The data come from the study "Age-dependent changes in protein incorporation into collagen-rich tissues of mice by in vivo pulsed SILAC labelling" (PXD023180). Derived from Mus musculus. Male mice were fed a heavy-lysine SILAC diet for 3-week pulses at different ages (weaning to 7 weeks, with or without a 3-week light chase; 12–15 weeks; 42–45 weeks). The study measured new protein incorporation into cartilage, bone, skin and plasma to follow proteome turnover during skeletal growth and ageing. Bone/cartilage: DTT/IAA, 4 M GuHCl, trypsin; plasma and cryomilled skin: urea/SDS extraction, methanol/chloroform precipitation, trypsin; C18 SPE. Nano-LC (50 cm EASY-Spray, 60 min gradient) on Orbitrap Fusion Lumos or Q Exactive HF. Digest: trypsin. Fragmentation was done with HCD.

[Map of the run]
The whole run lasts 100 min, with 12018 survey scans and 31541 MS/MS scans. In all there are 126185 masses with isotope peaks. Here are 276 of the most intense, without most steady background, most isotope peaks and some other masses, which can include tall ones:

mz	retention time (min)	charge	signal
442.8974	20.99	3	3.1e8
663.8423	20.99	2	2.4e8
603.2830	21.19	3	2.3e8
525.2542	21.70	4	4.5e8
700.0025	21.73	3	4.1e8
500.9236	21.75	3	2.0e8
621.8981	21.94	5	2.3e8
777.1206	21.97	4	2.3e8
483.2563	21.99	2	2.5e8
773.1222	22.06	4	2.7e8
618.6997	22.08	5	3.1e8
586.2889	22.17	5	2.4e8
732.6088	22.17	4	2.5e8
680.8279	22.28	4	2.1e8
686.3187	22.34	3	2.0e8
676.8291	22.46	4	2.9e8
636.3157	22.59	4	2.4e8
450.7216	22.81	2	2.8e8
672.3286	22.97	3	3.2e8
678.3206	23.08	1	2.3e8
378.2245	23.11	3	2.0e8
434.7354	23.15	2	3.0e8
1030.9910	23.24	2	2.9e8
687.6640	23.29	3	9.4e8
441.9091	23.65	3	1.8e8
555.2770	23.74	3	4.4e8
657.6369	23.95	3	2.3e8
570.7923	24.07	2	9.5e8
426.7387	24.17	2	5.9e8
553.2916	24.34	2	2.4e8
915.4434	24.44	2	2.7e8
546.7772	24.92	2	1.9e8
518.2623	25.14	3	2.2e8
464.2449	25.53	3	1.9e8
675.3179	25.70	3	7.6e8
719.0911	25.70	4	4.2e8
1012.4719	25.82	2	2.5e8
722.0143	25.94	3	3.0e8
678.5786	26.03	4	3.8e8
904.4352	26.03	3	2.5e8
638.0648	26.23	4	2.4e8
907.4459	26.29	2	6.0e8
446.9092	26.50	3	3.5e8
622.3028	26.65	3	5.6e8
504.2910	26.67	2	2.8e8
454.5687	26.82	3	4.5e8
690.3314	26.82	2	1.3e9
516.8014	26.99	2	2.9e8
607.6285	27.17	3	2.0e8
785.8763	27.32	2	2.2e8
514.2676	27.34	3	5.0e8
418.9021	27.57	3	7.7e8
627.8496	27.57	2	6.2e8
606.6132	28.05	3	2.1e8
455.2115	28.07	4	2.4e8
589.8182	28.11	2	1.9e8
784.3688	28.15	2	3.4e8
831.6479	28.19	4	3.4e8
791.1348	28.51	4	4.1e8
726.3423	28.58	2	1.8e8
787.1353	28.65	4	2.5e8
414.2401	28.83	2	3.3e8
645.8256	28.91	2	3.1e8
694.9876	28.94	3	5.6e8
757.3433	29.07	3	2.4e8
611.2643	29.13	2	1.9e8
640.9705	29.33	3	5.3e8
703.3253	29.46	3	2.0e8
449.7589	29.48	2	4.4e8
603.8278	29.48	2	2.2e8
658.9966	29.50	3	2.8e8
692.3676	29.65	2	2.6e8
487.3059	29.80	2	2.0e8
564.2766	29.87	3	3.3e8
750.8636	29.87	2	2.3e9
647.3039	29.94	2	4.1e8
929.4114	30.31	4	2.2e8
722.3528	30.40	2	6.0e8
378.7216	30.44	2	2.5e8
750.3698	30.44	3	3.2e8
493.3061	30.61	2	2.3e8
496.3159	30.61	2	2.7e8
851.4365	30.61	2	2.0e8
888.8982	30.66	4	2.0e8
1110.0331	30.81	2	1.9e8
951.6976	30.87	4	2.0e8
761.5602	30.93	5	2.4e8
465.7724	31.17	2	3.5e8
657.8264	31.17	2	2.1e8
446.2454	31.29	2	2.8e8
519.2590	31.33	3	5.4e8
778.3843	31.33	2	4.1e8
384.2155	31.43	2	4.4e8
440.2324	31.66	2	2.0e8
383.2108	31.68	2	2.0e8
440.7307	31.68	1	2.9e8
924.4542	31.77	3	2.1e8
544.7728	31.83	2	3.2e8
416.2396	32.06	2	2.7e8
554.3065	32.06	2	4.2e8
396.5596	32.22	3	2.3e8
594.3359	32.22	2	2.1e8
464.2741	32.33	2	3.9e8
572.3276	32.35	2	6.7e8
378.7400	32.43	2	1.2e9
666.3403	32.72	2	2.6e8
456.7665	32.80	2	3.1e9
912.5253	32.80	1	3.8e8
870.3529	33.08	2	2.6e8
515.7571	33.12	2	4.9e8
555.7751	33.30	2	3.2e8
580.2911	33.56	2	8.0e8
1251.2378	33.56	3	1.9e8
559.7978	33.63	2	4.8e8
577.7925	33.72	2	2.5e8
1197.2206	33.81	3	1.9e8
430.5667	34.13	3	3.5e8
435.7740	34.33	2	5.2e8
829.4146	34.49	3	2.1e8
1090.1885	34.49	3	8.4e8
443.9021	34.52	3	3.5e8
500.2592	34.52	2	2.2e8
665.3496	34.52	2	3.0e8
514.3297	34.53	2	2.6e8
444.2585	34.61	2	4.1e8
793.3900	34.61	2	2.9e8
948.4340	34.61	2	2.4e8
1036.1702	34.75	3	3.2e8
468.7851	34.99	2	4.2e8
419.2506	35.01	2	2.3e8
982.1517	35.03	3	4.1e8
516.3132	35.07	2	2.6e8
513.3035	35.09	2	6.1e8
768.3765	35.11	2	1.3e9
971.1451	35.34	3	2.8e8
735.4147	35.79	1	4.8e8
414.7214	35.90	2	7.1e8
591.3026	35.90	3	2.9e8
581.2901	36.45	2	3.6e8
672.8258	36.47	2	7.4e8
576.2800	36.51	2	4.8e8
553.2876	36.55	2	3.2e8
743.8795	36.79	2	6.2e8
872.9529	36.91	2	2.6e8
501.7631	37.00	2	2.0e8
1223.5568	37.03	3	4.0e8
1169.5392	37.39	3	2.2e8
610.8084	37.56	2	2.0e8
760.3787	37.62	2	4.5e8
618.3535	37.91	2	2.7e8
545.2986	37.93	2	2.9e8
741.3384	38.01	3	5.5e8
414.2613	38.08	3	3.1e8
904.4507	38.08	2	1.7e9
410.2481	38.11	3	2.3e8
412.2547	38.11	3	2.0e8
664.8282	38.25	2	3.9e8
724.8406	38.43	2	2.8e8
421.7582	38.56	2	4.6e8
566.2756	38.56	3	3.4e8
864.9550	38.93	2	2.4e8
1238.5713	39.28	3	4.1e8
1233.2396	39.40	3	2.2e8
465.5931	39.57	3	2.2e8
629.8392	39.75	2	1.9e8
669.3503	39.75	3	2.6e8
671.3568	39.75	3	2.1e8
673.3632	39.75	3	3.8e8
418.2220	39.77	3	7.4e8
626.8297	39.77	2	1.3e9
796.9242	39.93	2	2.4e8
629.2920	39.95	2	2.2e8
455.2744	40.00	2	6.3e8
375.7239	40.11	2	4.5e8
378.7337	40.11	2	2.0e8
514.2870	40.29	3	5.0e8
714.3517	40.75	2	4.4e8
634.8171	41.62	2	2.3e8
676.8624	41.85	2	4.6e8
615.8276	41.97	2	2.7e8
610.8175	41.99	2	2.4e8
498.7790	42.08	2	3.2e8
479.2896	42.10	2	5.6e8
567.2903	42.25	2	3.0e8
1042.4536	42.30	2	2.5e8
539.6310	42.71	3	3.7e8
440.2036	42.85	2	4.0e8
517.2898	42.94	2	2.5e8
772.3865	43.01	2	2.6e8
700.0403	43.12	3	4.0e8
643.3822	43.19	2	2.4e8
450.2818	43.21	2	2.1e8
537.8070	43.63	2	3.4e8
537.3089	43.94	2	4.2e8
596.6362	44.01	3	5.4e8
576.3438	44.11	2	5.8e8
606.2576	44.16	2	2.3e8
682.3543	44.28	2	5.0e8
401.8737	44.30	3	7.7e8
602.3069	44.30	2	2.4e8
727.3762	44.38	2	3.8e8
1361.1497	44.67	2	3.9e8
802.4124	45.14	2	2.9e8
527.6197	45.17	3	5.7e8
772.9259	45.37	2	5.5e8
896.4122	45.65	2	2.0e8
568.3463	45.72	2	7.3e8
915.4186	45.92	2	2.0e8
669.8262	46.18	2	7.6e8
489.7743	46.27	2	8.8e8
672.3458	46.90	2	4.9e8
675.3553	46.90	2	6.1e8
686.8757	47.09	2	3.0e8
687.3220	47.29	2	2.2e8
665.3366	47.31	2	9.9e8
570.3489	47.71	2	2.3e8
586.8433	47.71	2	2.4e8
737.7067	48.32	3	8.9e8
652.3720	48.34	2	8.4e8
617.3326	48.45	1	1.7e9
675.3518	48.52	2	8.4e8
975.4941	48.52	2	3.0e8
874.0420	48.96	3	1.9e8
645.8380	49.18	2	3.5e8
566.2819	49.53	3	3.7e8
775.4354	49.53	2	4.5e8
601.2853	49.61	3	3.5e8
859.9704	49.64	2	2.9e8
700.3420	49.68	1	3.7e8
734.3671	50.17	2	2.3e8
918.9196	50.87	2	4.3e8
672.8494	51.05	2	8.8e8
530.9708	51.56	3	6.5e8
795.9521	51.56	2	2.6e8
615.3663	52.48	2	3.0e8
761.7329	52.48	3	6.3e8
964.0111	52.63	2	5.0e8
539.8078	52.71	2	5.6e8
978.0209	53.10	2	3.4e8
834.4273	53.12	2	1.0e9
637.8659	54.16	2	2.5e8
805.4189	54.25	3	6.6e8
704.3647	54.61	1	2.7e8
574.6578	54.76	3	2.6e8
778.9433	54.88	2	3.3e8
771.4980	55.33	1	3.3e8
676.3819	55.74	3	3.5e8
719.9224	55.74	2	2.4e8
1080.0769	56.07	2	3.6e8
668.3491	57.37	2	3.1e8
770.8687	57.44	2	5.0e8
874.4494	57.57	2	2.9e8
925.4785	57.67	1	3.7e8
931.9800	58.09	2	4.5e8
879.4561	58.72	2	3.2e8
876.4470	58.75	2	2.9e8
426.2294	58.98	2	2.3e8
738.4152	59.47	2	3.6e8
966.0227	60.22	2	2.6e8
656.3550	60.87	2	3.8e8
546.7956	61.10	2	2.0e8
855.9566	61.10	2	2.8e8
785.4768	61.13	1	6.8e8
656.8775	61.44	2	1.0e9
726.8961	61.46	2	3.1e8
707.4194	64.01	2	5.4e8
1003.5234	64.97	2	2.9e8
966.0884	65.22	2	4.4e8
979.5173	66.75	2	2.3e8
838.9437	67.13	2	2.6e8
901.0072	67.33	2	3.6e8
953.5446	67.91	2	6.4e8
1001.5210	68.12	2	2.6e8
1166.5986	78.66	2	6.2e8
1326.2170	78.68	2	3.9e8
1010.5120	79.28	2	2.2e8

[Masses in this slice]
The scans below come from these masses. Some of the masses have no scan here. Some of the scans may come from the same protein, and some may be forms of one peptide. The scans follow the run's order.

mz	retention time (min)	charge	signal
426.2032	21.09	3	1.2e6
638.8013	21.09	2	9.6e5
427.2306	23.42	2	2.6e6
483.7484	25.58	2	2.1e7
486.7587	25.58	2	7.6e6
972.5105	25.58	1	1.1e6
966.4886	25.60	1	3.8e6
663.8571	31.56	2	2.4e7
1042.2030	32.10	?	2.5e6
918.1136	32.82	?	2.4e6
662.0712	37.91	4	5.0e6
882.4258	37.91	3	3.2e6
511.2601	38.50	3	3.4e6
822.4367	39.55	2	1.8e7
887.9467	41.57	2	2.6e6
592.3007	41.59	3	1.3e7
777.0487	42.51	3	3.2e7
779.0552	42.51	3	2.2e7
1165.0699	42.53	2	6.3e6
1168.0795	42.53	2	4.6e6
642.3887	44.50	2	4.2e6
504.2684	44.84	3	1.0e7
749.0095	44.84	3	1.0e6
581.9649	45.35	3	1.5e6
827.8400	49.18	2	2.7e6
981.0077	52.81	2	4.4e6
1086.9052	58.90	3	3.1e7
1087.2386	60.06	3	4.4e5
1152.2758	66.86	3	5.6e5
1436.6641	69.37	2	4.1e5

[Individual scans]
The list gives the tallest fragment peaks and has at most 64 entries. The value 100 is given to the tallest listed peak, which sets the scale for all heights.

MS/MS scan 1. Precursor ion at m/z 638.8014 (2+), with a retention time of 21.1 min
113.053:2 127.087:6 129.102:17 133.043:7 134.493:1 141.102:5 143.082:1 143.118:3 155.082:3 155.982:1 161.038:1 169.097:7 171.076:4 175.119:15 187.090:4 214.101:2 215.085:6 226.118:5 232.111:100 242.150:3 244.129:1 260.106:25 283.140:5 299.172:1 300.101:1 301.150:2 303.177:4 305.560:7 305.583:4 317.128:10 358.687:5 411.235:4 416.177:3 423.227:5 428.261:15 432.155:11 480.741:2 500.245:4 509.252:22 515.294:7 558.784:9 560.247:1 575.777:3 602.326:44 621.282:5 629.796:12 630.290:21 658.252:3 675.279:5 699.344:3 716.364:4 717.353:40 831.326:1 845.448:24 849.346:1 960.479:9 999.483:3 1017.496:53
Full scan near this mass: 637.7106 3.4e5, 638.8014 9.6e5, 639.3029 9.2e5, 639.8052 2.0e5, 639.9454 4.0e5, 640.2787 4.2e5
Ion assignments: {"int PG-CO": 127.087, "a1": 133.043, "int PG": 155.082, "y1": 175.119, "a2": 232.111, "int DK": 244.129, "b2": 260.106, "int GDK": 301.150, "b3": 317.128, "y4-NH3": 411.235, "int GDKD": 416.177, "y8^2": 423.227, "y4": 428.261, "b4": 432.155, "y9^2": 480.741, "y10-H2O^2": 500.245, "y10^2": 509.252, "y5": 515.294, "y11^2": 558.784, "b5": 560.247, "y6": 602.326, "prec-H2O^2": 629.796, "prec-NH3^2": 630.290, "b6-NH3": 658.252, "b6": 675.279, "y7-H2O": 699.344, "y7": 717.353, "b8-H2O": 831.326, "y8": 845.448, "b8": 849.346, "y9": 960.479, "y10-H2O": 999.483, "y10": 1017.496}
Matches:
1) C[Carbamidomethyl]VGDKDSSPGVR (very strong)
Protein: Aggrecan core protein (Acan, Q61282)

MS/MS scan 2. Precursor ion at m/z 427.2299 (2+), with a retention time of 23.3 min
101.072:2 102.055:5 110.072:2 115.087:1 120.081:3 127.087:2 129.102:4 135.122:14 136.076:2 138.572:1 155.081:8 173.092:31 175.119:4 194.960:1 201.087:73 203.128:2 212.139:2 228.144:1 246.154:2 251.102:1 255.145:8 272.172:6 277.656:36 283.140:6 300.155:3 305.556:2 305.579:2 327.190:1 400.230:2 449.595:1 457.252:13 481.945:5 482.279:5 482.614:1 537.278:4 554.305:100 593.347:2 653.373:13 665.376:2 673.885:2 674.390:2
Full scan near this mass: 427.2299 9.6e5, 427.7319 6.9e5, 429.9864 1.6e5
Ion assignments: {"immonium Q": 101.072, "immonium E": 102.055, "int PG-CO": 127.087, "int PG": 155.081, "a2": 173.092, "y1": 175.119, "b2": 201.087, "y2-NH3": 255.145, "y2": 272.172, "y5^2": 277.656, "int PGQ": 283.140, "b3": 300.155, "y6^2": 327.190, "y3": 400.230, "y4": 457.252, "y5-NH3": 537.278, "y5": 554.305, "y6": 653.373}
Matches:
1) AEVPGQPR (very strong)
Protein: Aggrecan core protein (Acan, Q61282)

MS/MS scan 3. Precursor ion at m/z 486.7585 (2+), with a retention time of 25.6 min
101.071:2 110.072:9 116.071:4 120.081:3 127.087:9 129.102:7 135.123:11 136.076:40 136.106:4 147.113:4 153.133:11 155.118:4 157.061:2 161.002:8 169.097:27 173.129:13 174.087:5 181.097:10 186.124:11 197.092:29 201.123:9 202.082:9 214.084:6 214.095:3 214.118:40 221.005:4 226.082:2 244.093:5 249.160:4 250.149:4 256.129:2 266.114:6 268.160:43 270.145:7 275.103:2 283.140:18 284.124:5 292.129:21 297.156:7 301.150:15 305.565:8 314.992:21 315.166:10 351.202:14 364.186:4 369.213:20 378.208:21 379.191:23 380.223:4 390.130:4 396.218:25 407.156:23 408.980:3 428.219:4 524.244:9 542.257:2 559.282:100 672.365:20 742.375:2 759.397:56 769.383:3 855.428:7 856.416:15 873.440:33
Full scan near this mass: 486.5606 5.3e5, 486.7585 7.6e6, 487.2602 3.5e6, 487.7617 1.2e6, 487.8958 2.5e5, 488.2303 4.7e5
Ion assignments: {"immonium Q": 101.071, "y1-H2O": 135.123, "immonium Y": 136.076, "y1-NH3": 136.106, "y1": 153.133, "int SI-CO": 173.129, "int NS-CO": 174.087, "a2": 186.124, "b2-NH3": 197.092, "int SI": 201.123, "int NS": 202.082, "b2": 214.118, "int QD": 244.093, "y2-H2O": 250.149, "y2": 268.160, "b3-H2O": 283.140, "b3-NH3": 284.124, "int YQ": 292.129, "int NSI-H2O": 297.156, "b3": 301.150, "int NSI": 315.166, "int SIY": 364.186, "y3-H2O": 378.208, "y3-NH3": 379.191, "y3": 396.218, "int YQD": 407.156, "y7-H2O^2": 428.219, "y4-NH3": 542.257, "y4": 559.282, "y5": 672.365, "y6-NH3": 742.375, "y6": 759.397, "y7-H2O": 855.428, "y7-NH3": 856.416, "y7": 873.440}
Matches:
1) VNSIYQDK[Label:13C(6)] (very strong)
Protein: Aggrecan core protein (Acan, Q61282)

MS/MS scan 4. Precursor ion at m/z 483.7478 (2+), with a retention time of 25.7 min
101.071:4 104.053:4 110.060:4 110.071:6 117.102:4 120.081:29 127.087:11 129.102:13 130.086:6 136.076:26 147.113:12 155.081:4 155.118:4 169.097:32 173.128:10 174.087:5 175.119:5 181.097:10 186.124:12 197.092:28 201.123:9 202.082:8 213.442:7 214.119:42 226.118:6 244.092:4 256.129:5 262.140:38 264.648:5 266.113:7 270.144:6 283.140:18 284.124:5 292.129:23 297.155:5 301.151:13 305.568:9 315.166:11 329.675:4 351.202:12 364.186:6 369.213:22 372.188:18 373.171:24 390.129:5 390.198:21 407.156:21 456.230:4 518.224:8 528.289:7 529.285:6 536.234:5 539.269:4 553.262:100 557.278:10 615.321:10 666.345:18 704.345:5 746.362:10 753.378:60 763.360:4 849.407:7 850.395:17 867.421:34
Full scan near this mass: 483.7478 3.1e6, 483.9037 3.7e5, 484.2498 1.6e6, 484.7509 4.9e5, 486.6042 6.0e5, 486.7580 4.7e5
Compared with scan 3, this peptide measures about 6.02 Da lighter. Shared peaks include scan 3's b2 and b3. Moved by the same mass: that scan's y1 to 147.113, y2 to 262.140, y3 to 390.198, y4 to 553.262, y5 to 666.345.
Ion assignments: {"immonium Q": 101.071, "y1-H2O": 129.102, "y1-NH3": 130.086, "immonium Y": 136.076, "y1": 147.113, "int SI-CO": 173.128, "int NS-CO": 174.087, "a2": 186.124, "b2-NH3": 197.092, "int SI": 201.123, "int NS": 202.082, "b2": 214.119, "int QD": 244.092, "y2": 262.140, "b3-H2O": 283.140, "b3-NH3": 284.124, "int YQ": 292.129, "int NSI-H2O": 297.155, "b3": 301.151, "int NSI": 315.166, "int SIY": 364.186, "y3-H2O": 372.188, "y3-NH3": 373.171, "y3": 390.198, "int YQD": 407.156, "y4-NH3": 536.234, "y4": 553.262, "y5": 666.345, "y6": 753.378, "y7-H2O": 849.407, "y7-NH3": 850.395, "y7": 867.421}
Matches:
1) VNSIYQDK (very strong)
Protein: Aggrecan core protein (Acan, Q61282)

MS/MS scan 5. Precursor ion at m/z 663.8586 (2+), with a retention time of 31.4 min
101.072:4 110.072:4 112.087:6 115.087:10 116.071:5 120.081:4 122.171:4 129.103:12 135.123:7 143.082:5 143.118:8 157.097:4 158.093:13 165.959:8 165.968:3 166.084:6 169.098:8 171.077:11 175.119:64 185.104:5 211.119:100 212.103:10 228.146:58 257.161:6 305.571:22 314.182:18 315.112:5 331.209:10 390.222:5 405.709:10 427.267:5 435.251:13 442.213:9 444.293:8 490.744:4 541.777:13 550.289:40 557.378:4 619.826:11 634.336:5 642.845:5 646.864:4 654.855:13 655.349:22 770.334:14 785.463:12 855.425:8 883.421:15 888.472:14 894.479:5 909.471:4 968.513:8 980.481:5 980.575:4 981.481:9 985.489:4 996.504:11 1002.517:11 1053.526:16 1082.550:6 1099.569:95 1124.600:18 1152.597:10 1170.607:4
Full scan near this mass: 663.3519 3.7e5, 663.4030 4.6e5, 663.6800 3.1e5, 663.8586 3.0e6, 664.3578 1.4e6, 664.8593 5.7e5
Ion assignments: {"immonium R-NH3": 112.087, "int GV-CO": 129.103, "int GV": 157.097, "y1-NH3": 158.093, "y1": 175.119, "b2-NH3": 211.119, "int PN": 212.103, "b2": 228.146, "y2-NH3": 257.161, "y3-NH3": 314.182, "int PNC": 315.112, "y3": 331.209, "y4-NH3": 427.267, "b9^2": 442.213, "y4": 444.293, "y11-NH3^2": 541.777, "y11^2": 550.289, "y5": 557.378, "y12-NH3^2": 619.826, "prec-H2O^2": 654.855, "prec-NH3^2": 655.349, "b8": 770.334, "y8": 785.463, "a9": 855.425, "b9": 883.421, "y9": 888.472, "a10": 968.513, "y10-NH3": 985.489, "b10": 996.504, "y10": 1002.517, "b11": 1053.526, "y11-NH3": 1082.550, "y11": 1099.569, "a12": 1124.600, "b12": 1152.597}
Matches:
1) ARPNCGGNLLGVR (very strong)
Protein: Aggrecan core protein (Acan, Q61282)

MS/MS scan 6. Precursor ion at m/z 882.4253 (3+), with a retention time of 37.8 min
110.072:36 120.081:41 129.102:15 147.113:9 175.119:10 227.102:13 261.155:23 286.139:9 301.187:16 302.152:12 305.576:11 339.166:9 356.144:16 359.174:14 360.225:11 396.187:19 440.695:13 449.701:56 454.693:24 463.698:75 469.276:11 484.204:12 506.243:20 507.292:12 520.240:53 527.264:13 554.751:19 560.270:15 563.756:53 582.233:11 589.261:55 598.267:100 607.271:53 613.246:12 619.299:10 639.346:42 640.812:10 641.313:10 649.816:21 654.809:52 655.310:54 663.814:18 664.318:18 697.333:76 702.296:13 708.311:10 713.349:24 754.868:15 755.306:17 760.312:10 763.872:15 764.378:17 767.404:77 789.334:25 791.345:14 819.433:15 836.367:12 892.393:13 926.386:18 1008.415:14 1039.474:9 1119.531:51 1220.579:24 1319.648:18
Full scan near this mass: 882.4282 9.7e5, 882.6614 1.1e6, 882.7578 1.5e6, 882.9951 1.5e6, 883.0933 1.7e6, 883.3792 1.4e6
Ion assignments: {"immonium H": 110.072, "immonium F": 120.081, "y1-H2O": 129.102, "y1": 147.113, "int PE": 227.102, "y2": 261.155, "int PEE": 356.144, "y3": 360.225, "b7-H2O^2": 454.693, "b7^2": 463.698, "int PEEQ": 484.204, "y4": 507.292, "b8^2": 520.240, "b9-H2O^2": 554.751, "y9^2": 560.270, "b9^2": 563.756, "b10-H2O^2": 598.267, "b10^2": 607.271, "int PEEQE": 613.246, "b11-H2O^2": 654.809, "b11-H2O^2 M+1": 655.310, "b11^2": 663.814, "b11^2 M+1": 664.318, "b5": 702.296, "b12^2": 713.349, "b13-H2O^2": 754.868, "int PEEQEF": 760.312, "b13^2": 763.872, "b13^2 M+1": 764.378, "b6": 789.334, "b7": 926.386, "b8": 1039.474, "y9": 1119.531, "y10": 1220.579, "y11": 1319.648}
Matches:
1) C[Carbamidomethyl]REQQSHLSSIVTPEEQEFVNK (very strong)
Protein: Aggrecan core protein (Acan, Q61282)

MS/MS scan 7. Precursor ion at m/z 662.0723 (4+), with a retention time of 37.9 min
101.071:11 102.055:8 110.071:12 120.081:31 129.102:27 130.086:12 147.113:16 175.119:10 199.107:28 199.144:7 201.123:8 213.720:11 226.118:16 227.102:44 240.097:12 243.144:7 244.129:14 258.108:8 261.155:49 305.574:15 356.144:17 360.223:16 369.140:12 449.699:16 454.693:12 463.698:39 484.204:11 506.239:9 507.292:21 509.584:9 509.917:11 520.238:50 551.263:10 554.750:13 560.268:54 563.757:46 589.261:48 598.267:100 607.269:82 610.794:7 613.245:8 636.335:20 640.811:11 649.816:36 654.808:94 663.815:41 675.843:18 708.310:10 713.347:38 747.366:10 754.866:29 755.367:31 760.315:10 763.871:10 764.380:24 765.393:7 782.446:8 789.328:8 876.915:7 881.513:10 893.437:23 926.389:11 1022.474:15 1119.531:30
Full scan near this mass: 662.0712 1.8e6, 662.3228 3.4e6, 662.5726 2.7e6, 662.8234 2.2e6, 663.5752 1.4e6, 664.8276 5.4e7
Same neutral mass as scan 6, at another charge and at about the same time. The peaks in common include that scan's b12^2, b13^2, y1, y2, y3, y4, y9 and y9^2.
Ion assignments: {"immonium Q": 101.071, "immonium E": 102.055, "immonium H": 110.071, "immonium F": 120.081, "y1-H2O": 129.102, "y1-NH3": 130.086, "y1": 147.113, "int TP": 199.107, "int LS": 201.123, "int PE": 227.102, "int EQ-H2O": 240.097, "y2-H2O": 243.144, "y2-NH3": 244.129, "int EQ": 258.108, "y2": 261.155, "int PEE": 356.144, "y3": 360.223, "b7-H2O^2": 454.693, "b7^2": 463.698, "int PEEQ": 484.204, "y4": 507.292, "b13^3": 509.584, "b13^3 M+1": 509.917, "b8^2": 520.238, "y9-H2O^2": 551.263, "b9-H2O^2": 554.750, "y9^2": 560.268, "b9^2": 563.757, "b10-H2O^2": 598.267, "b10^2": 607.269, "y10^2": 610.794, "int PEEQE": 613.245, "y5": 636.335, "b11-H2O^2": 654.808, "b11^2": 663.815, "b12^2": 713.347, "y6-NH3": 747.366, "b13-H2O^2": 754.866, "b13-H2O^2 M+1": 755.367, "int PEEQEF": 760.315, "b13^2": 763.871, "b6": 789.328, "b15^2": 876.915, "y7": 893.437, "b7": 926.389, "y8": 1022.474, "y9": 1119.531}
Matches:
1) C[Carbamidomethyl]REQQSHLSSIVTPEEQEFVNK (very strong)
Protein: Aggrecan core protein (Acan, Q61282)

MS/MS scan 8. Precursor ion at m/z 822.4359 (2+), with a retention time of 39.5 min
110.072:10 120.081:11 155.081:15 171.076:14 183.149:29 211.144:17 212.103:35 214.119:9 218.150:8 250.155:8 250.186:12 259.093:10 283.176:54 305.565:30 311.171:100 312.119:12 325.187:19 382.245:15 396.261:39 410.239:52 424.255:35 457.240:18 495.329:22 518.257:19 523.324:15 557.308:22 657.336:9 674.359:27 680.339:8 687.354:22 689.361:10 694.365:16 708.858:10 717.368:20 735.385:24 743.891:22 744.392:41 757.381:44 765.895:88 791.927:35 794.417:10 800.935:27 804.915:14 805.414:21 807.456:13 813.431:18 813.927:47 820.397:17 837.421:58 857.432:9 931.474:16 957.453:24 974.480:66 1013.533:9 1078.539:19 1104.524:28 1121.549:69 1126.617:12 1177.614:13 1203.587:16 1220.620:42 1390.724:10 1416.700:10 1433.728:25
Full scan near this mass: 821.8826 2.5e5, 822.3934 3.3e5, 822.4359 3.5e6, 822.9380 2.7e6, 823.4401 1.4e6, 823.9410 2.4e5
Ion assignments: {"immonium H": 110.072, "immonium F": 120.081, "int PG": 155.081, "a2": 183.149, "b2": 211.144, "int PGG": 212.103, "int GGV": 214.119, "b3-H2O": 250.155, "int PGGV": 311.171, "b4": 325.187, "a5": 396.261, "int PGGVV": 410.239, "b5": 424.255, "a6": 495.329, "b6": 523.324, "int PGGVVF": 557.308, "y6-NH3": 657.336, "y6": 674.359, "y12-NH3^2": 680.339, "y13-NH3^2": 708.858, "y13^2": 717.368, "b14^2": 735.385, "y14-NH3^2": 757.381, "y14^2": 765.895, "b8": 807.456, "prec-H2O^2": 813.431, "prec-NH3^2": 813.927, "y7-NH3": 820.397, "y7": 837.421, "y8-NH3": 957.453, "y8": 974.480, "y9-NH3": 1104.524, "y9": 1121.549, "y10-NH3": 1203.587, "y10": 1220.620, "y13-NH3": 1416.700, "y13": 1433.728}
Matches:
1) LPGGVVFHYR[Deamidated]PGSTR (weak)
2) LPGGVVFHYRPGSTR[Deamidated] (very weak)
Protein: Aggrecan core protein (Acan, Q61282), if the peptide is right

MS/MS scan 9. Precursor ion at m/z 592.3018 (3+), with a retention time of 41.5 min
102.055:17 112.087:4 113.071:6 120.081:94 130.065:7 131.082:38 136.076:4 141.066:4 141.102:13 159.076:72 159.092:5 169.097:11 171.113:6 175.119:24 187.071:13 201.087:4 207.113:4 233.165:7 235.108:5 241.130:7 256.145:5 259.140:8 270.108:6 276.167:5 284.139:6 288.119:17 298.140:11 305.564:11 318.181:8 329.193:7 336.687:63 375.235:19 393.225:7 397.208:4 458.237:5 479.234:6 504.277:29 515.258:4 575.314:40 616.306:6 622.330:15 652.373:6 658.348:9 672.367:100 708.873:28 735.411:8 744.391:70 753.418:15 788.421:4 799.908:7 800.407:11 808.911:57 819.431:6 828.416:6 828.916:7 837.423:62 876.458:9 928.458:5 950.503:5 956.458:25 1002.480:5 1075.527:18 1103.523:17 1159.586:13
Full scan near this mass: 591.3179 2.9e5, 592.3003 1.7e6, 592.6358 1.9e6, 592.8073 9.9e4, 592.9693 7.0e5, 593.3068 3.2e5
Ion assignments: {"immonium E": 102.055, "immonium R-NH3": 112.087, "immonium F": 120.081, "a2": 131.082, "b2-H2O": 141.066, "int PA-CO": 141.102, "b2": 159.076, "immonium W": 159.092, "int PA": 169.097, "y1": 175.119, "int GE": 187.071, "int EA": 201.087, "int PW-CO": 256.145, "y2-NH3": 259.140, "b3-H2O": 270.108, "y2": 276.167, "int PW": 284.139, "b3": 288.119, "int PAE": 298.140, "int ATR": 329.193, "y6^2": 336.687, "y3": 375.235, "int PAEV": 397.208, "int EATR": 458.237, "y4": 504.277, "y5": 575.314, "b6": 616.306, "y11^2": 658.348, "y6": 672.367, "y12^2": 708.873, "y13^2": 744.391, "y14-H2O^2": 799.908, "y14-H2O^2 M+1": 800.407, "y14^2": 808.911, "y7": 819.431, "y15-H2O^2": 828.416, "y15-NH3^2": 828.916, "y15^2": 837.423, "y8": 876.458, "a9": 928.458, "b9": 956.458, "a10": 1075.527, "b10": 1103.523, "y10": 1159.586}
Matches:
1) TGEATRPWGFPAEVTR (very strong)
Protein: Aggrecan core protein (Acan, Q61282)

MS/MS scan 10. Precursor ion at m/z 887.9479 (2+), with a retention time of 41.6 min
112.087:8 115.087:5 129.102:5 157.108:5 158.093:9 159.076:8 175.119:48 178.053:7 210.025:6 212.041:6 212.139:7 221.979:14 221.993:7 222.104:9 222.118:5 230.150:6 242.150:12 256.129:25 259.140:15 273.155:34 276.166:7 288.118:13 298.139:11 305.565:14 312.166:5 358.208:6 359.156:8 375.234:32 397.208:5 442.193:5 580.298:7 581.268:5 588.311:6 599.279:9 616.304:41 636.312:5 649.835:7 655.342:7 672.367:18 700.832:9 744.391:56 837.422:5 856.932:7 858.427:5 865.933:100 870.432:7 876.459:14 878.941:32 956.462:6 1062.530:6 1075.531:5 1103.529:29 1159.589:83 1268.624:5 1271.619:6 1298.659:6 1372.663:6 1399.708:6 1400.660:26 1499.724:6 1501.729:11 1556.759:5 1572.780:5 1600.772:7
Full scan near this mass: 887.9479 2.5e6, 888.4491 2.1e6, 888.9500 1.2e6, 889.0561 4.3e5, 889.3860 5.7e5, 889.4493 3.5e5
Same neutral mass as scan 9, at another charge and at about the same time. Shared peaks include scan 9's y1, y2, y3, y6, y8, y10, y13^2 and y15^2.
Ion assignments: {"immonium R-NH3": 112.087, "y1-H2O": 157.108, "y1-NH3": 158.093, "b2": 159.076, "y1": 175.119, "y2-NH3": 259.140, "y2": 276.166, "b3": 288.118, "int PAE": 298.139, "y3-NH3": 358.208, "b4": 359.156, "y3": 375.234, "int PAEV": 397.208, "b5-H2O": 442.193, "y10^2": 580.298, "a6": 588.311, "b6-NH3": 599.279, "b6": 616.304, "b12^2": 636.312, "y11-NH3^2": 649.835, "y6-NH3": 655.342, "y6": 672.367, "b13^2": 700.832, "y13^2": 744.391, "y15^2": 837.422, "y8": 876.459, "prec-H2O^2": 878.941, "b9": 956.462, "y9": 1062.530, "a10": 1075.531, "b10": 1103.529, "y10": 1159.589, "b12": 1271.619, "y11-NH3": 1298.659, "a13": 1372.663, "y12-NH3": 1399.708, "b13": 1400.660, "b14": 1499.724, "a15": 1572.780, "b15": 1600.772}
Matches:
1) TGEATRPWGFPAEVTR (very strong)
Protein: Aggrecan core protein (Acan, Q61282)

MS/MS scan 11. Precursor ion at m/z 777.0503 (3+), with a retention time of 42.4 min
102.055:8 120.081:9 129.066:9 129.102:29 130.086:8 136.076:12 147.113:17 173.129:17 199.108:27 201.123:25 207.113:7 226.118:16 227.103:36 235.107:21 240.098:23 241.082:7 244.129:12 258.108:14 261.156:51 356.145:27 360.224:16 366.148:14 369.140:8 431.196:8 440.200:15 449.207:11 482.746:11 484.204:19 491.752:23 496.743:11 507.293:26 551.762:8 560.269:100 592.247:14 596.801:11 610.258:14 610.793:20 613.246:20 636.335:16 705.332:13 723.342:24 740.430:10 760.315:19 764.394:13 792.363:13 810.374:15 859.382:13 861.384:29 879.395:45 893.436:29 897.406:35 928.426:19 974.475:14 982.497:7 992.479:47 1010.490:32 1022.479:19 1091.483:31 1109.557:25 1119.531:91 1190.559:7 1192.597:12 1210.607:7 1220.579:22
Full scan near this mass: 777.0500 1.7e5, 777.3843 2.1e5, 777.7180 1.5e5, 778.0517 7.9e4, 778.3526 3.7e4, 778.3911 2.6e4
Against scan 6, this peptide measures about 316.12 Da lighter. The peaks in common include that scan's y1, y2, y3, y4, y9, y9^2 and y10. Moved by the same mass, divided by the ion's charge: that scan's b7 to 610.258 (b5 here), b8 to 723.342 (b6 here), b10^2 to 449.207 (b8^2 here).
Ion assignments: {"a1": 102.055, "immonium F": 120.081, "y1-H2O": 129.102, "y1-NH3": 130.086, "y1": 147.113, "int LS-CO": 173.129, "int TP": 199.108, "int LS": 201.123, "int PE": 227.103, "b2-H2O": 240.098, "b2-NH3": 241.082, "y2-NH3": 244.129, "b2": 258.108, "y2": 261.156, "int PEE": 356.145, "y3": 360.224, "b3-NH3": 369.140, "b8-H2O^2": 440.200, "b8^2": 449.207, "int PEEQ": 484.204, "b9-H2O^2": 496.743, "y4": 507.293, "y9-NH3^2": 551.762, "y9^2": 560.269, "b5-H2O": 592.247, "b11-H2O^2": 596.801, "b5": 610.258, "y10^2": 610.793, "int PEEQE": 613.246, "y5": 636.335, "b6-H2O": 705.332, "b6": 723.342, "int PEEQEF": 760.315, "y6": 764.394, "b7-H2O": 792.363, "b7": 810.374, "b8-H2O": 879.395, "y7": 893.436, "b8": 897.406, "a9": 982.497, "b9-H2O": 992.479, "b9": 1010.490, "y8": 1022.479, "b10": 1109.557, "y9": 1119.531, "b11-H2O": 1192.597, "b11": 1210.607, "y10": 1220.579}
Matches:
1) EQQSHLSSIVTPEEQEFVNK (very strong)
Protein: Aggrecan core protein (Acan, Q61282)

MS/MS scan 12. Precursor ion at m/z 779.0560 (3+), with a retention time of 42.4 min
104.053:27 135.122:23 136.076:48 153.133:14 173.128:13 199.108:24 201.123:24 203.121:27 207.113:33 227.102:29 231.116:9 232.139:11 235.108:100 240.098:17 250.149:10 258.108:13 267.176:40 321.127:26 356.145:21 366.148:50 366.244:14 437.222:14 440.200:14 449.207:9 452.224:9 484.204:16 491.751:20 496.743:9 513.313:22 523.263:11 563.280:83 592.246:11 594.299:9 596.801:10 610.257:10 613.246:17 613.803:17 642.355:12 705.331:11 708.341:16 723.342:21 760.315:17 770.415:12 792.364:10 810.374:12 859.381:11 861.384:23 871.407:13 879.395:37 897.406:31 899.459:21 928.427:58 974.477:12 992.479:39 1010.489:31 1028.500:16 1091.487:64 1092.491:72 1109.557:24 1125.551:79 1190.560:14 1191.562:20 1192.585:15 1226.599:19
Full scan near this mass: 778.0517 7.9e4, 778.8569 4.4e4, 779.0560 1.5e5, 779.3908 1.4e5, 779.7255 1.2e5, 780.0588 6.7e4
Compared with scan 11, this peptide measures about 6.02 Da heavier. Shared peaks include scan 11's b2, b5, b6, b7, b8, b8^2, b9 and b10. Shifted by that mass: scan 11's y1 to 153.133, y2 to 267.176, y3 to 366.244, y4 to 513.313, y5 to 642.355.
Ion assignments: {"y1-H2O": 135.122, "y1": 153.133, "int LS-CO": 173.128, "int TP": 199.108, "int LS": 201.123, "int PE": 227.102, "b2-H2O": 240.098, "y2-NH3": 250.149, "b2": 258.108, "y2": 267.176, "int PEE": 356.145, "y3": 366.244, "b8-H2O^2": 440.200, "b8^2": 449.207, "int PEEQ": 484.204, "b9-H2O^2": 496.743, "y4": 513.313, "y9^2": 563.280, "b5-H2O": 592.246, "b11-H2O^2": 596.801, "b5": 610.257, "int PEEQE": 613.246, "y10^2": 613.803, "y5": 642.355, "b6-H2O": 705.331, "b6": 723.342, "int PEEQEF": 760.315, "y6": 770.415, "b7-H2O": 792.364, "b7": 810.374, "b8-H2O": 879.395, "b8": 897.406, "y7": 899.459, "b9-H2O": 992.479, "b9": 1010.489, "y8": 1028.500, "b10": 1109.557, "y9": 1125.551, "b11-H2O": 1192.585, "y10": 1226.599}
Matches:
1) EQQSHLSSIVTPEEQEFVNK[Label:13C(6)] (very strong)
Protein: Aggrecan core protein (Acan, Q61282)

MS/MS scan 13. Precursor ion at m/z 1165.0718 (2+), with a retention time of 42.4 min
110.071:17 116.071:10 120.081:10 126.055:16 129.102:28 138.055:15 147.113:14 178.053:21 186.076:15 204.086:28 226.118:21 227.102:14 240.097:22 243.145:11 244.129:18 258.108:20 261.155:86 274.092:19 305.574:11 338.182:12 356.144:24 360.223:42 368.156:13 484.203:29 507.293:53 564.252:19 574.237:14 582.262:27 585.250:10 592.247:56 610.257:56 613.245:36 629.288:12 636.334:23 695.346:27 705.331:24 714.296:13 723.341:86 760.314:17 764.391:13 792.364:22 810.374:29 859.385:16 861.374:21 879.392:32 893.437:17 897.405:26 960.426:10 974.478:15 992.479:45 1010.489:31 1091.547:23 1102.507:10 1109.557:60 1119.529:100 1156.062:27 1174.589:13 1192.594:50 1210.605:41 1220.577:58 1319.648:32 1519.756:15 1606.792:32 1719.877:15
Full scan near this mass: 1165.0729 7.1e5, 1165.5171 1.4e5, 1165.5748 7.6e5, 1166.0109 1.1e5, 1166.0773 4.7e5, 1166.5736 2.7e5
Same neutral mass as scan 11, in a different charge state and at about the same time. Recurring here: scan 11's y2, y3, y4, y5, y6, y7, y9 and y10.
Ion assignments: {"immonium H": 110.071, "immonium F": 120.081, "y1-H2O": 129.102, "y1": 147.113, "int PE": 227.102, "b2-H2O": 240.097, "y2-H2O": 243.145, "y2-NH3": 244.129, "b2": 258.108, "y2": 261.155, "int SHL": 338.182, "int PEE": 356.144, "y3": 360.223, "b3-H2O": 368.156, "int PEEQ": 484.203, "y4": 507.293, "a5": 582.262, "b5-H2O": 592.247, "b5": 610.257, "int PEEQE": 613.245, "y5": 636.334, "a6": 695.346, "b6-H2O": 705.331, "b6": 723.341, "int PEEQEF": 760.314, "y6": 764.391, "b7-H2O": 792.364, "b7": 810.374, "b8-H2O": 879.392, "y7": 893.437, "b8": 897.405, "b9-H2O": 992.479, "b9": 1010.489, "b10-H2O": 1091.547, "y9-NH3": 1102.507, "b10": 1109.557, "y9": 1119.529, "prec-H2O^2": 1156.062, "b11-H2O": 1192.594, "b11": 1210.605, "y10": 1220.577, "y11": 1319.648, "y13": 1519.756, "y14": 1606.792, "y15": 1719.877}
Matches:
1) EQQSHLSSIVTPEEQEFVNK (very strong)
Protein: Aggrecan core protein (Acan, Q61282)

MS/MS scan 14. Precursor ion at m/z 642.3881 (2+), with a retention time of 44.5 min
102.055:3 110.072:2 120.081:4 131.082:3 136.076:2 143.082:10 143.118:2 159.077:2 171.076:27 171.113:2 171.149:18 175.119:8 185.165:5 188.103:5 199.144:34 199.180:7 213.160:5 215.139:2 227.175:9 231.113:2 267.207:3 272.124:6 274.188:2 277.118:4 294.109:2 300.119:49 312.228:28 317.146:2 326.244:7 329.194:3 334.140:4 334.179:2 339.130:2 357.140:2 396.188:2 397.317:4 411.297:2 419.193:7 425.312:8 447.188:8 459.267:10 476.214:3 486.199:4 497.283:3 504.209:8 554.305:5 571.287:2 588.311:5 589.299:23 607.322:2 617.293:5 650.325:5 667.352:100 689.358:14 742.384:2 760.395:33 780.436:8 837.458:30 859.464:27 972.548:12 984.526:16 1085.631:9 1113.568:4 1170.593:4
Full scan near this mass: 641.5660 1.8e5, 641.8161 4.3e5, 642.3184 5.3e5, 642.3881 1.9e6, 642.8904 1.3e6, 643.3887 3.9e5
Ion assignments: {"immonium E": 102.055, "a2": 171.149, "y1": 175.119, "b2": 199.144, "y2": 274.188, "b3": 312.228, "int VLL": 326.244, "a4": 397.317, "b4": 425.312, "y4": 459.267, "y5-NH3": 571.287, "y5": 588.311, "y6": 689.358, "y7-H2O": 742.384, "y7": 760.395, "y8": 859.464, "y9": 972.548, "y10": 1085.631}
Matches:
1) VVLLVATEGQVR (very strong)
Protein: Aggrecan core protein (Acan, Q61282)

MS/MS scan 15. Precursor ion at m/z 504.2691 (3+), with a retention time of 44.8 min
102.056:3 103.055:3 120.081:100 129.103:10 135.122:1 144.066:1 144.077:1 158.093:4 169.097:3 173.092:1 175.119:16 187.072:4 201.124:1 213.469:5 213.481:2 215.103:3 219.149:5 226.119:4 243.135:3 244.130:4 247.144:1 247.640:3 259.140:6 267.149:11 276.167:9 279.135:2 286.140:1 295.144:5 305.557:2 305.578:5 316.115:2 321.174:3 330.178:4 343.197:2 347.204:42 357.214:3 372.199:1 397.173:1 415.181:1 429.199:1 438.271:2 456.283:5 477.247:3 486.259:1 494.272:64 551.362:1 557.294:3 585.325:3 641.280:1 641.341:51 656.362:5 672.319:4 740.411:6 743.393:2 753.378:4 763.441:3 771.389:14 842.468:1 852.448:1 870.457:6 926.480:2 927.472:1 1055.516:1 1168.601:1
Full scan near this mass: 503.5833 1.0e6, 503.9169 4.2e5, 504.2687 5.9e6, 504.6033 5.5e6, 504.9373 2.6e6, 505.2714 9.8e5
Ion assignments: {"immonium E": 102.056, "immonium F": 120.081, "y1-NH3": 158.093, "int AT": 173.092, "y1": 175.119, "int EG": 187.072, "b2": 215.103, "int VF-CO": 219.149, "int LE": 243.135, "int DK": 244.130, "int VF": 247.144, "y4^2": 247.640, "y2-NH3": 259.140, "int FF-CO": 267.149, "y2": 276.167, "int GEV": 286.140, "int FF": 295.144, "int EGE": 316.115, "y5^2": 321.174, "y3-NH3": 330.178, "b3": 343.197, "y3": 347.204, "int DKL": 357.214, "int EGEV": 415.181, "int LEGE": 429.199, "b4-H2O": 438.271, "b4": 456.283, "y4-NH3": 477.247, "int DKLE": 486.259, "y4": 494.272, "b5": 585.325, "y5": 641.341, "y6": 740.411, "a7": 743.393, "b7-H2O": 753.378, "b7": 771.389, "a8": 842.468, "b8-H2O": 852.448, "b8": 870.457, "y8": 926.480, "y8 M+1": 927.472, "y9": 1055.516, "y10": 1168.601}
Matches:
1) VDKLEGEVFFATR (very strong)
Protein: Aggrecan core protein (Acan, Q61282)

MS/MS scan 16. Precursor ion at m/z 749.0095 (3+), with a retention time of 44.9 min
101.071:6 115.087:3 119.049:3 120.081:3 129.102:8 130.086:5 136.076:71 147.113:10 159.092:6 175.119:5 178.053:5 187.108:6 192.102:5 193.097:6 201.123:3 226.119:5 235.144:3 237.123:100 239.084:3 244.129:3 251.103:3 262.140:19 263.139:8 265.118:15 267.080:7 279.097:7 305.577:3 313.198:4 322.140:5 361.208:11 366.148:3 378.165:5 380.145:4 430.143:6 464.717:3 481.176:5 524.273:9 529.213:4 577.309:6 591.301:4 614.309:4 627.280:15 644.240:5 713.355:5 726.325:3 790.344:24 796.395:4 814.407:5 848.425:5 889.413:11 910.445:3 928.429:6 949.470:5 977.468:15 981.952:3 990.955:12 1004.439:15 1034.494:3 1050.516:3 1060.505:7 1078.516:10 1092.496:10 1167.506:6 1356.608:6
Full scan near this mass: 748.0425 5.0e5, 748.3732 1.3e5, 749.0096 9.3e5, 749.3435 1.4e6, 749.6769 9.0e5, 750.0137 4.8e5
Ion assignments: {"y1-H2O": 129.102, "y1-NH3": 130.086, "immonium Y": 136.076, "y1": 147.113, "int VY-CO": 235.144, "a2": 237.123, "int YC-CO": 239.084, "y2-H2O": 244.129, "int YD-CO": 251.103, "y2": 262.140, "int VY": 263.139, "b2": 265.118, "int YC": 267.080, "int YD": 279.097, "int GVR": 313.198, "b3": 322.140, "y3": 361.208, "int VYC": 366.148, "int YDV": 378.165, "int TYD": 380.145, "int YCY": 430.143, "int DVYC": 481.176, "y4": 524.273, "int VYCY": 529.213, "b5": 577.309, "y5": 627.280, "y6": 790.344, "b8": 848.425, "y7": 889.413, "a9": 949.470, "b9": 977.468, "y17-H2O^2": 981.952, "y17^2": 990.955, "y8": 1004.439, "a10": 1050.516, "b10-H2O": 1060.505, "b10": 1078.516, "y9": 1167.506, "b12": 1356.608}
Matches:
1) TYGVRPSSETYDVYCYVDK (very strong)
Protein: Aggrecan core protein (Acan, Q61282)

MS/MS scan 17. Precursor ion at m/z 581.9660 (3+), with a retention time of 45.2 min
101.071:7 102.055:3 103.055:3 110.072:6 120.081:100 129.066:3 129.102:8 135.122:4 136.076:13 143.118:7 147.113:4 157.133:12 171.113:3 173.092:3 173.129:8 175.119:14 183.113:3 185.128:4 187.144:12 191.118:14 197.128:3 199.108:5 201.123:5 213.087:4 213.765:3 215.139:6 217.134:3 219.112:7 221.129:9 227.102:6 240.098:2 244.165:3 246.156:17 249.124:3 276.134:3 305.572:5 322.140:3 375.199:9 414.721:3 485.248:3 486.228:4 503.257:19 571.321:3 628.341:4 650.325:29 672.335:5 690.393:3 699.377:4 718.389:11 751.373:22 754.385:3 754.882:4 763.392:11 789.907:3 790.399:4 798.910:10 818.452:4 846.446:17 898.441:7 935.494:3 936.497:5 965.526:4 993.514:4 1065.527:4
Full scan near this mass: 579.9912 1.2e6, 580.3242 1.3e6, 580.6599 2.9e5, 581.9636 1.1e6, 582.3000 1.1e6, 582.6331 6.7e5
Ion assignments: {"immonium Q": 101.071, "immonium E": 102.055, "immonium F": 120.081, "int AT": 173.092, "y1": 175.119, "a2": 191.118, "b2": 219.112, "int FT-CO": 221.129, "y2": 246.156, "int FT": 249.124, "int QF": 276.134, "y3": 375.199, "b7-H2O^2": 414.721, "y4-H2O": 485.248, "y4-NH3": 486.228, "y4": 503.257, "y5": 650.325, "a6": 690.393, "b6": 718.389, "y6": 751.373, "y12-H2O^2": 754.385, "y12-NH3^2": 754.882, "y12^2": 763.392, "y13-H2O^2": 789.907, "y13-NH3^2": 790.399, "y13^2": 798.910, "a7": 818.452, "b7": 846.446, "y7": 898.441, "a8": 965.526, "b8": 993.514}
Matches:
1) FATRLEQFTFQEAR (very strong)
Protein: Aggrecan core protein (Acan, Q61282)

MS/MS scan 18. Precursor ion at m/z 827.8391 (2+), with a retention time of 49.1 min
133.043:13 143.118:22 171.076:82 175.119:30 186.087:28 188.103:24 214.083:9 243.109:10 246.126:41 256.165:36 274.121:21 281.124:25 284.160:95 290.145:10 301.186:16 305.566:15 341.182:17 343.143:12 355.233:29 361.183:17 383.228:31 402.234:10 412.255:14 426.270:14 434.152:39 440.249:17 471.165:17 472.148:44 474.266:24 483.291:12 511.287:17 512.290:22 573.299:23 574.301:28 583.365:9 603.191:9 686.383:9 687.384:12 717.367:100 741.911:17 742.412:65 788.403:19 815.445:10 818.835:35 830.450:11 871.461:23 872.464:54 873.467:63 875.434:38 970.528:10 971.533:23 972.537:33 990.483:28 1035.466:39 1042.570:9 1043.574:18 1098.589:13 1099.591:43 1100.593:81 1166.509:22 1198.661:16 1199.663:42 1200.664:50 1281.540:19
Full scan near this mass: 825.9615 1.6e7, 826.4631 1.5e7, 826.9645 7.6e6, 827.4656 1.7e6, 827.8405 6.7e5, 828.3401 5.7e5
Ion assignments: {"immonium C(cam)": 133.043, "y1": 175.119, "b2": 186.087, "b3": 243.109, "y2": 290.145, "y3": 361.183, "b5-H2O": 471.165, "b5-NH3": 472.148, "y4": 474.266, "b6-NH3": 603.191, "y6": 717.367, "y7": 788.403, "prec-H2O^2": 818.835, "y8": 875.434, "y9": 1035.466, "y10": 1166.509, "y11": 1281.540}
Matches:
1) QGGMDMC[Carbamidomethyl]SAGWLADR (very strong)
Protein: Aggrecan core protein (Acan, Q61282)

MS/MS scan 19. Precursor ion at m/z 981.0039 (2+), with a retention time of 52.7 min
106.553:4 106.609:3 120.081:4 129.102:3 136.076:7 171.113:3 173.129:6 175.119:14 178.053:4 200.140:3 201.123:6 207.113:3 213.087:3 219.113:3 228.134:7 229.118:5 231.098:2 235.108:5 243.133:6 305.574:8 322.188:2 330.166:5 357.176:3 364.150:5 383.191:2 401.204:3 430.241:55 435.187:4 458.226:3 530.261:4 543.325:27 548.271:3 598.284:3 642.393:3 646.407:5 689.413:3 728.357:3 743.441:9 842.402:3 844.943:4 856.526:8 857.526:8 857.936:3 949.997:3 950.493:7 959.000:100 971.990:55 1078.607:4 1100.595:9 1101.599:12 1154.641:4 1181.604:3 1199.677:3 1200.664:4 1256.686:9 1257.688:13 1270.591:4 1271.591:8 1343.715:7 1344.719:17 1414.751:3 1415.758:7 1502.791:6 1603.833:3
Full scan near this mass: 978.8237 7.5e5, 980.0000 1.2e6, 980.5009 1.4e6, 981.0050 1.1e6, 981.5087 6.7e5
Ion assignments: {"y1": 175.119, "a3": 200.140, "b3": 228.134, "int DIT": 330.166, "b4": 357.176, "int GLET": 401.204, "y4": 430.241, "b5": 458.226, "y5": 543.325, "b7-H2O": 598.284, "y6": 642.393, "y7": 743.441, "y8": 856.526, "y8 M+1": 857.526, "y17-NH3^2": 857.936, "y10": 1100.595, "y10 M+1": 1101.599, "y12": 1256.686, "y12 M+1": 1257.688, "y13": 1343.715, "y13 M+1": 1344.719, "y14": 1414.751, "y14 M+1": 1415.758}
Matches:
1) GGLETSASGVEDITVLPTGR with an M+2 precursor (very strong)
Protein: Aggrecan core protein (Acan, Q61282)

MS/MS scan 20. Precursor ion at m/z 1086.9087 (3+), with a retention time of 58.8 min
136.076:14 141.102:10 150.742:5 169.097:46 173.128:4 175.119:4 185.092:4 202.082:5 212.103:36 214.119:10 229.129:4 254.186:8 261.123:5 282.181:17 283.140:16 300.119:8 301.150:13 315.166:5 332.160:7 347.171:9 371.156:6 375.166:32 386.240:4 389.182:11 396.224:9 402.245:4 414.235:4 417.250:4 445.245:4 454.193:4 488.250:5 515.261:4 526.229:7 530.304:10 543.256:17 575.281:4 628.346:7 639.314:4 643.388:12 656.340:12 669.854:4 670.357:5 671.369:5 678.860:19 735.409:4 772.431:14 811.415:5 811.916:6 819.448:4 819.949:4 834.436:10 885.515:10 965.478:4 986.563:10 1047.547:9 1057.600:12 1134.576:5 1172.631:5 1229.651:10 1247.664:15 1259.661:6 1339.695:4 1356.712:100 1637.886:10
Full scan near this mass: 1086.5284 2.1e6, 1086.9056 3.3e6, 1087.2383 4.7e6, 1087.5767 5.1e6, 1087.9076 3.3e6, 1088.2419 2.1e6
Ion assignments: {"immonium Y": 136.076, "int PA-CO": 141.102, "int PA": 169.097, "y1": 175.119, "int PS": 185.092, "int NS": 202.082, "int PN": 212.103, "b2": 214.119, "int YP": 261.123, "int PAI": 282.181, "b3-H2O": 283.140, "int PSD": 300.119, "b3": 301.150, "int NSI": 315.166, "int YPA": 332.160, "int PSDA": 371.156, "int PNY": 375.166, "a4": 386.240, "b4-H2O": 396.224, "y3": 402.245, "b4": 414.235, "int YPAI": 445.245, "int LPNY": 488.250, "y4": 530.304, "int PNYPA": 543.256, "y5": 643.388, "int PNYPAI": 656.340, "y12-H2O^2": 669.854, "y12-H2O^2 M+1": 670.357, "y12^2": 678.860, "y13^2": 735.409, "y6": 772.431, "b14^2": 811.415, "b14^2 M+1": 811.916, "y15^2": 819.448, "y15^2 M+1": 819.949, "y7": 885.515, "y8": 986.563, "b9": 1047.547, "y9": 1057.600, "b10": 1134.576, "y10": 1172.631, "b11-H2O": 1229.651, "b11": 1247.664, "y11": 1259.661, "y12-NH3": 1339.695, "y12": 1356.712, "y15": 1637.886}
Matches:
1) VNSIYQDKVSLPNYPAIPSDATLEIQNLR (very strong)
Protein: Aggrecan core protein (Acan, Q61282)

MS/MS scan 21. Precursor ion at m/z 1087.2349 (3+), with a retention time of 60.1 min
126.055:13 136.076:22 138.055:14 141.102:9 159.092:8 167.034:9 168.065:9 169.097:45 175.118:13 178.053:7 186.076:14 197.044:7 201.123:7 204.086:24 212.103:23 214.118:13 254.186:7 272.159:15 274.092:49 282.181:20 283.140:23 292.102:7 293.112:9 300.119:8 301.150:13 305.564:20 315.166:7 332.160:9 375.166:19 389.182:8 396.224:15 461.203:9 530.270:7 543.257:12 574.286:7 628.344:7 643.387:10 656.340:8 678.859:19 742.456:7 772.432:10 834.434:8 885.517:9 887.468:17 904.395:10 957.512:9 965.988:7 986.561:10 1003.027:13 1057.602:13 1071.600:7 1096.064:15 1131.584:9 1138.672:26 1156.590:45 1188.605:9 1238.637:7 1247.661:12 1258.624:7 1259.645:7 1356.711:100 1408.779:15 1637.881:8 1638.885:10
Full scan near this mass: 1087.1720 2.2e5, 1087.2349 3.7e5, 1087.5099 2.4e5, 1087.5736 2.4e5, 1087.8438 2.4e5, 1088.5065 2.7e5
Compared with scan 20, the neutral mass is about 0.98 Da heavier. Shared peaks include scan 20's y5, y6, y7, y8, y9, y12, y12^2 and y15.
Ion assignments: {"immonium Y": 136.076, "y1": 175.118, "b2": 214.118, "int PAI": 282.181, "b3-H2O": 283.140, "int PSD": 300.119, "b3": 301.150, "int NSI": 315.166, "int YPA": 332.160, "b4-H2O": 396.224, "y5": 643.387, "y12^2": 678.859, "y6": 772.432, "y7": 885.517, "y8": 986.561, "y9": 1057.602, "b11": 1247.661, "y12": 1356.711, "y15": 1637.881, "y15 M+1": 1638.885}
Matches:
1) VNSIYQDKVSLPN[Deamidated]YPAIPSDATLEIQNLR (moderate)
2) VNSIYQDKVSLPNYPAIPSDATLEIQNLR with an M+1 precursor (very weak)
Protein: Aggrecan core protein (Acan, Q61282), if the peptide is right

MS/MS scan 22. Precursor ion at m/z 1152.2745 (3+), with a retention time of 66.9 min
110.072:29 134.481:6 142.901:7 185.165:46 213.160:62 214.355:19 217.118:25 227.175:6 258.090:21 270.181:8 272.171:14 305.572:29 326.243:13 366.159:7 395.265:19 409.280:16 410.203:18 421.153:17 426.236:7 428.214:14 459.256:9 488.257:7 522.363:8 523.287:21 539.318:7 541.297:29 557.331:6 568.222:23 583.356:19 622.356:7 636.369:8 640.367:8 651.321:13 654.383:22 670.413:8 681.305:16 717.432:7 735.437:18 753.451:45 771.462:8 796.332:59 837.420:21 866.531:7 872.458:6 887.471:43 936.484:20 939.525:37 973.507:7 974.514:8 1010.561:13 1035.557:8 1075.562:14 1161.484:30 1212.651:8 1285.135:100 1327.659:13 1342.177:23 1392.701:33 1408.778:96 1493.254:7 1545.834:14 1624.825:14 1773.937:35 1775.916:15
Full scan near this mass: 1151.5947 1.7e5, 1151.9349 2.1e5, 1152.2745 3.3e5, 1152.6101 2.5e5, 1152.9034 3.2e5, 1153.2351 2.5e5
Ion assignments: {"immonium H": 110.072, "a2": 185.165, "b2": 213.160, "int LL": 227.175, "int PC[Carbamidomethyl]": 258.090, "y2": 272.171, "b3": 326.243, "int PMH": 366.159, "int PC[Carbamidomethyl]Y": 421.153, "b6-H2O": 539.318, "b6": 557.331, "int PC[Carbamidomethyl]YF": 568.222, "y5": 583.356, "b7": 670.413, "int PC[Carbamidomethyl]YFI": 681.305, "b8-H2O": 753.451, "b8": 771.462, "int PC[Carbamidomethyl]YFID": 796.332, "b9-H2O": 866.531, "y17^2": 887.471, "y9": 939.525, "y10": 1010.561, "y12": 1212.651, "y23^2": 1285.135, "y14": 1408.778, "y15": 1545.834, "y17": 1773.937}
Matches:
1) VLLGSSLTIPC[Carbamidomethyl]YFIDPMHPVTTAPSTAPLTPR with an M+2 precursor (strong)
Protein: Aggrecan core protein (Acan, Q61282)

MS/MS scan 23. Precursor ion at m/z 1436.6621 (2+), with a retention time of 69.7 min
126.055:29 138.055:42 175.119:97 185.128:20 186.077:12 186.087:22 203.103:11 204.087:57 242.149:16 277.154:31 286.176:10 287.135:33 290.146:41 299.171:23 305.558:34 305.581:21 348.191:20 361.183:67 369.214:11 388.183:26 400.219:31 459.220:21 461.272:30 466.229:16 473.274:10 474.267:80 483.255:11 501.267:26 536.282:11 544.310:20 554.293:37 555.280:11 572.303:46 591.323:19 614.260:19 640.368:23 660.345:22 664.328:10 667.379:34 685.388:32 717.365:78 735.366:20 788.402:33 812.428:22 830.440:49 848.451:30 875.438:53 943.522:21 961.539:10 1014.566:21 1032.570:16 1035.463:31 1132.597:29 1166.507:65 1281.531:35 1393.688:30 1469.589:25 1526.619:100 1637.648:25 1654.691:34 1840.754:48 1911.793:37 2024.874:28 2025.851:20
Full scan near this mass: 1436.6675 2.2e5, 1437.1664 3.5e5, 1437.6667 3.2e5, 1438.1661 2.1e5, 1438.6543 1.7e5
Relative to scan 18, the neutral mass is about 1217.65 Da heavier. The peaks in common include scan 18's y3, y4, y6, y7, y8, y9, y10 and y11.
Ion assignments: {"y1": 175.119, "b2": 185.128, "int GQ": 186.087, "int TT": 203.103, "int QL": 242.149, "int LY": 277.154, "b3": 286.176, "int TGQ": 287.135, "y2": 290.146, "int GQL": 299.171, "int YLA": 348.191, "y3": 361.183, "b4-H2O": 369.214, "int TTGQ": 388.183, "int TGQL": 400.219, "int LYLA": 461.272, "y4": 474.267, "a6": 544.310, "b6-H2O": 554.293, "b6-NH3": 555.280, "b6": 572.303, "y5": 660.345, "b7-H2O": 667.379, "b7": 685.388, "y6": 717.365, "y7": 788.402, "b8-H2O": 830.440, "b8": 848.451, "y8": 875.438, "b9-H2O": 943.522, "b9": 961.539, "b10-H2O": 1014.566, "b10": 1032.570, "y9": 1035.463, "y10": 1166.507, "y11": 1281.531, "y13": 1469.589, "y14": 1526.619, "y15-NH3": 1637.648, "y16": 1840.754, "y17": 1911.793, "y18": 2024.874, "y18 M+1": 2025.851}
Matches:
1) LATTGQLYLAWQGGMDMC[Carbamidomethyl]SAGWLADR (very strong)
Protein: Aggrecan core protein (Acan, Q61282)

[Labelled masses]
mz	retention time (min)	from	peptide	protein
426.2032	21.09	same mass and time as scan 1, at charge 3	C[Carbamidomethyl]VGDKDSSPGVR	Acan
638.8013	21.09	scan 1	C[Carbamidomethyl]VGDKDSSPGVR	Acan
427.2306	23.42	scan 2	AEVPGQPR	Acan
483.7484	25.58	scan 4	VNSIYQDK	Acan
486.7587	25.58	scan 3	VNSIYQDK[Label:13C(6)]	Acan
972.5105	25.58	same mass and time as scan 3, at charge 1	VNSIYQDK[Label:13C(6)]	Acan
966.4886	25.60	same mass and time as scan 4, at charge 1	VNSIYQDK	Acan
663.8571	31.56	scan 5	ARPNCGGNLLGVR	Acan
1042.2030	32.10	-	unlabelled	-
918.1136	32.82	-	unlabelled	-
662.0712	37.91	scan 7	C[Carbamidomethyl]REQQSHLSSIVTPEEQEFVNK	Acan
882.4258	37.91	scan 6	C[Carbamidomethyl]REQQSHLSSIVTPEEQEFVNK	Acan
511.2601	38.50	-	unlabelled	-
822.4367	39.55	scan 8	LPGGVVFHYR[Deamidated]PGSTR (only a guess)	Acan, if the peptide is right
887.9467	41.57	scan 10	TGEATRPWGFPAEVTR	Acan
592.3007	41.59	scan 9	TGEATRPWGFPAEVTR	Acan
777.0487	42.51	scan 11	EQQSHLSSIVTPEEQEFVNK	Acan
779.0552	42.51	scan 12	EQQSHLSSIVTPEEQEFVNK[Label:13C(6)]	Acan
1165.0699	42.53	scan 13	EQQSHLSSIVTPEEQEFVNK	Acan
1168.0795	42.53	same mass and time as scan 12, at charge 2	EQQSHLSSIVTPEEQEFVNK[Label:13C(6)]	Acan
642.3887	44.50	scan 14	VVLLVATEGQVR	Acan
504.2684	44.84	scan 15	VDKLEGEVFFATR	Acan
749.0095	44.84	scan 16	TYGVRPSSETYDVYCYVDK	Acan
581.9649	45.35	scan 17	FATRLEQFTFQEAR	Acan
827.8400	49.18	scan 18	QGGMDMC[Carbamidomethyl]SAGWLADR	Acan
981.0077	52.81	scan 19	GGLETSASGVEDITVLPTGR with an M+2 precursor	Acan
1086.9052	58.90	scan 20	VNSIYQDKVSLPNYPAIPSDATLEIQNLR	Acan
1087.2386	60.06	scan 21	VNSIYQDKVSLPN[Deamidated]YPAIPSDATLEIQNLR (uncertain)	Acan, if the peptide is right
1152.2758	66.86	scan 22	VLLGSSLTIPC[Carbamidomethyl]YFIDPMHPVTTAPSTAPLTPR with an M+2 precursor	Acan
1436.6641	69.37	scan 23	LATTGQLYLAWQGGMDMC[Carbamidomethyl]SAGWLADR	Acan

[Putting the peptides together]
- Scans 1, 2, 3, 4, 5, 6, 7, 9, 10, 11, 12, 13, 14, 15, 16, 17, 18, 19, 20, 22 and 23: 16 peptides of Aggrecan core protein (Acan, Q61282). These scans cover residues 41-72, 84-124, 280-305, 314-326, 436-451, 475-482, 554-604, 1036-1055 and 1950-1971 of its 2132 residues. Scans 8 and 21 may belong here too.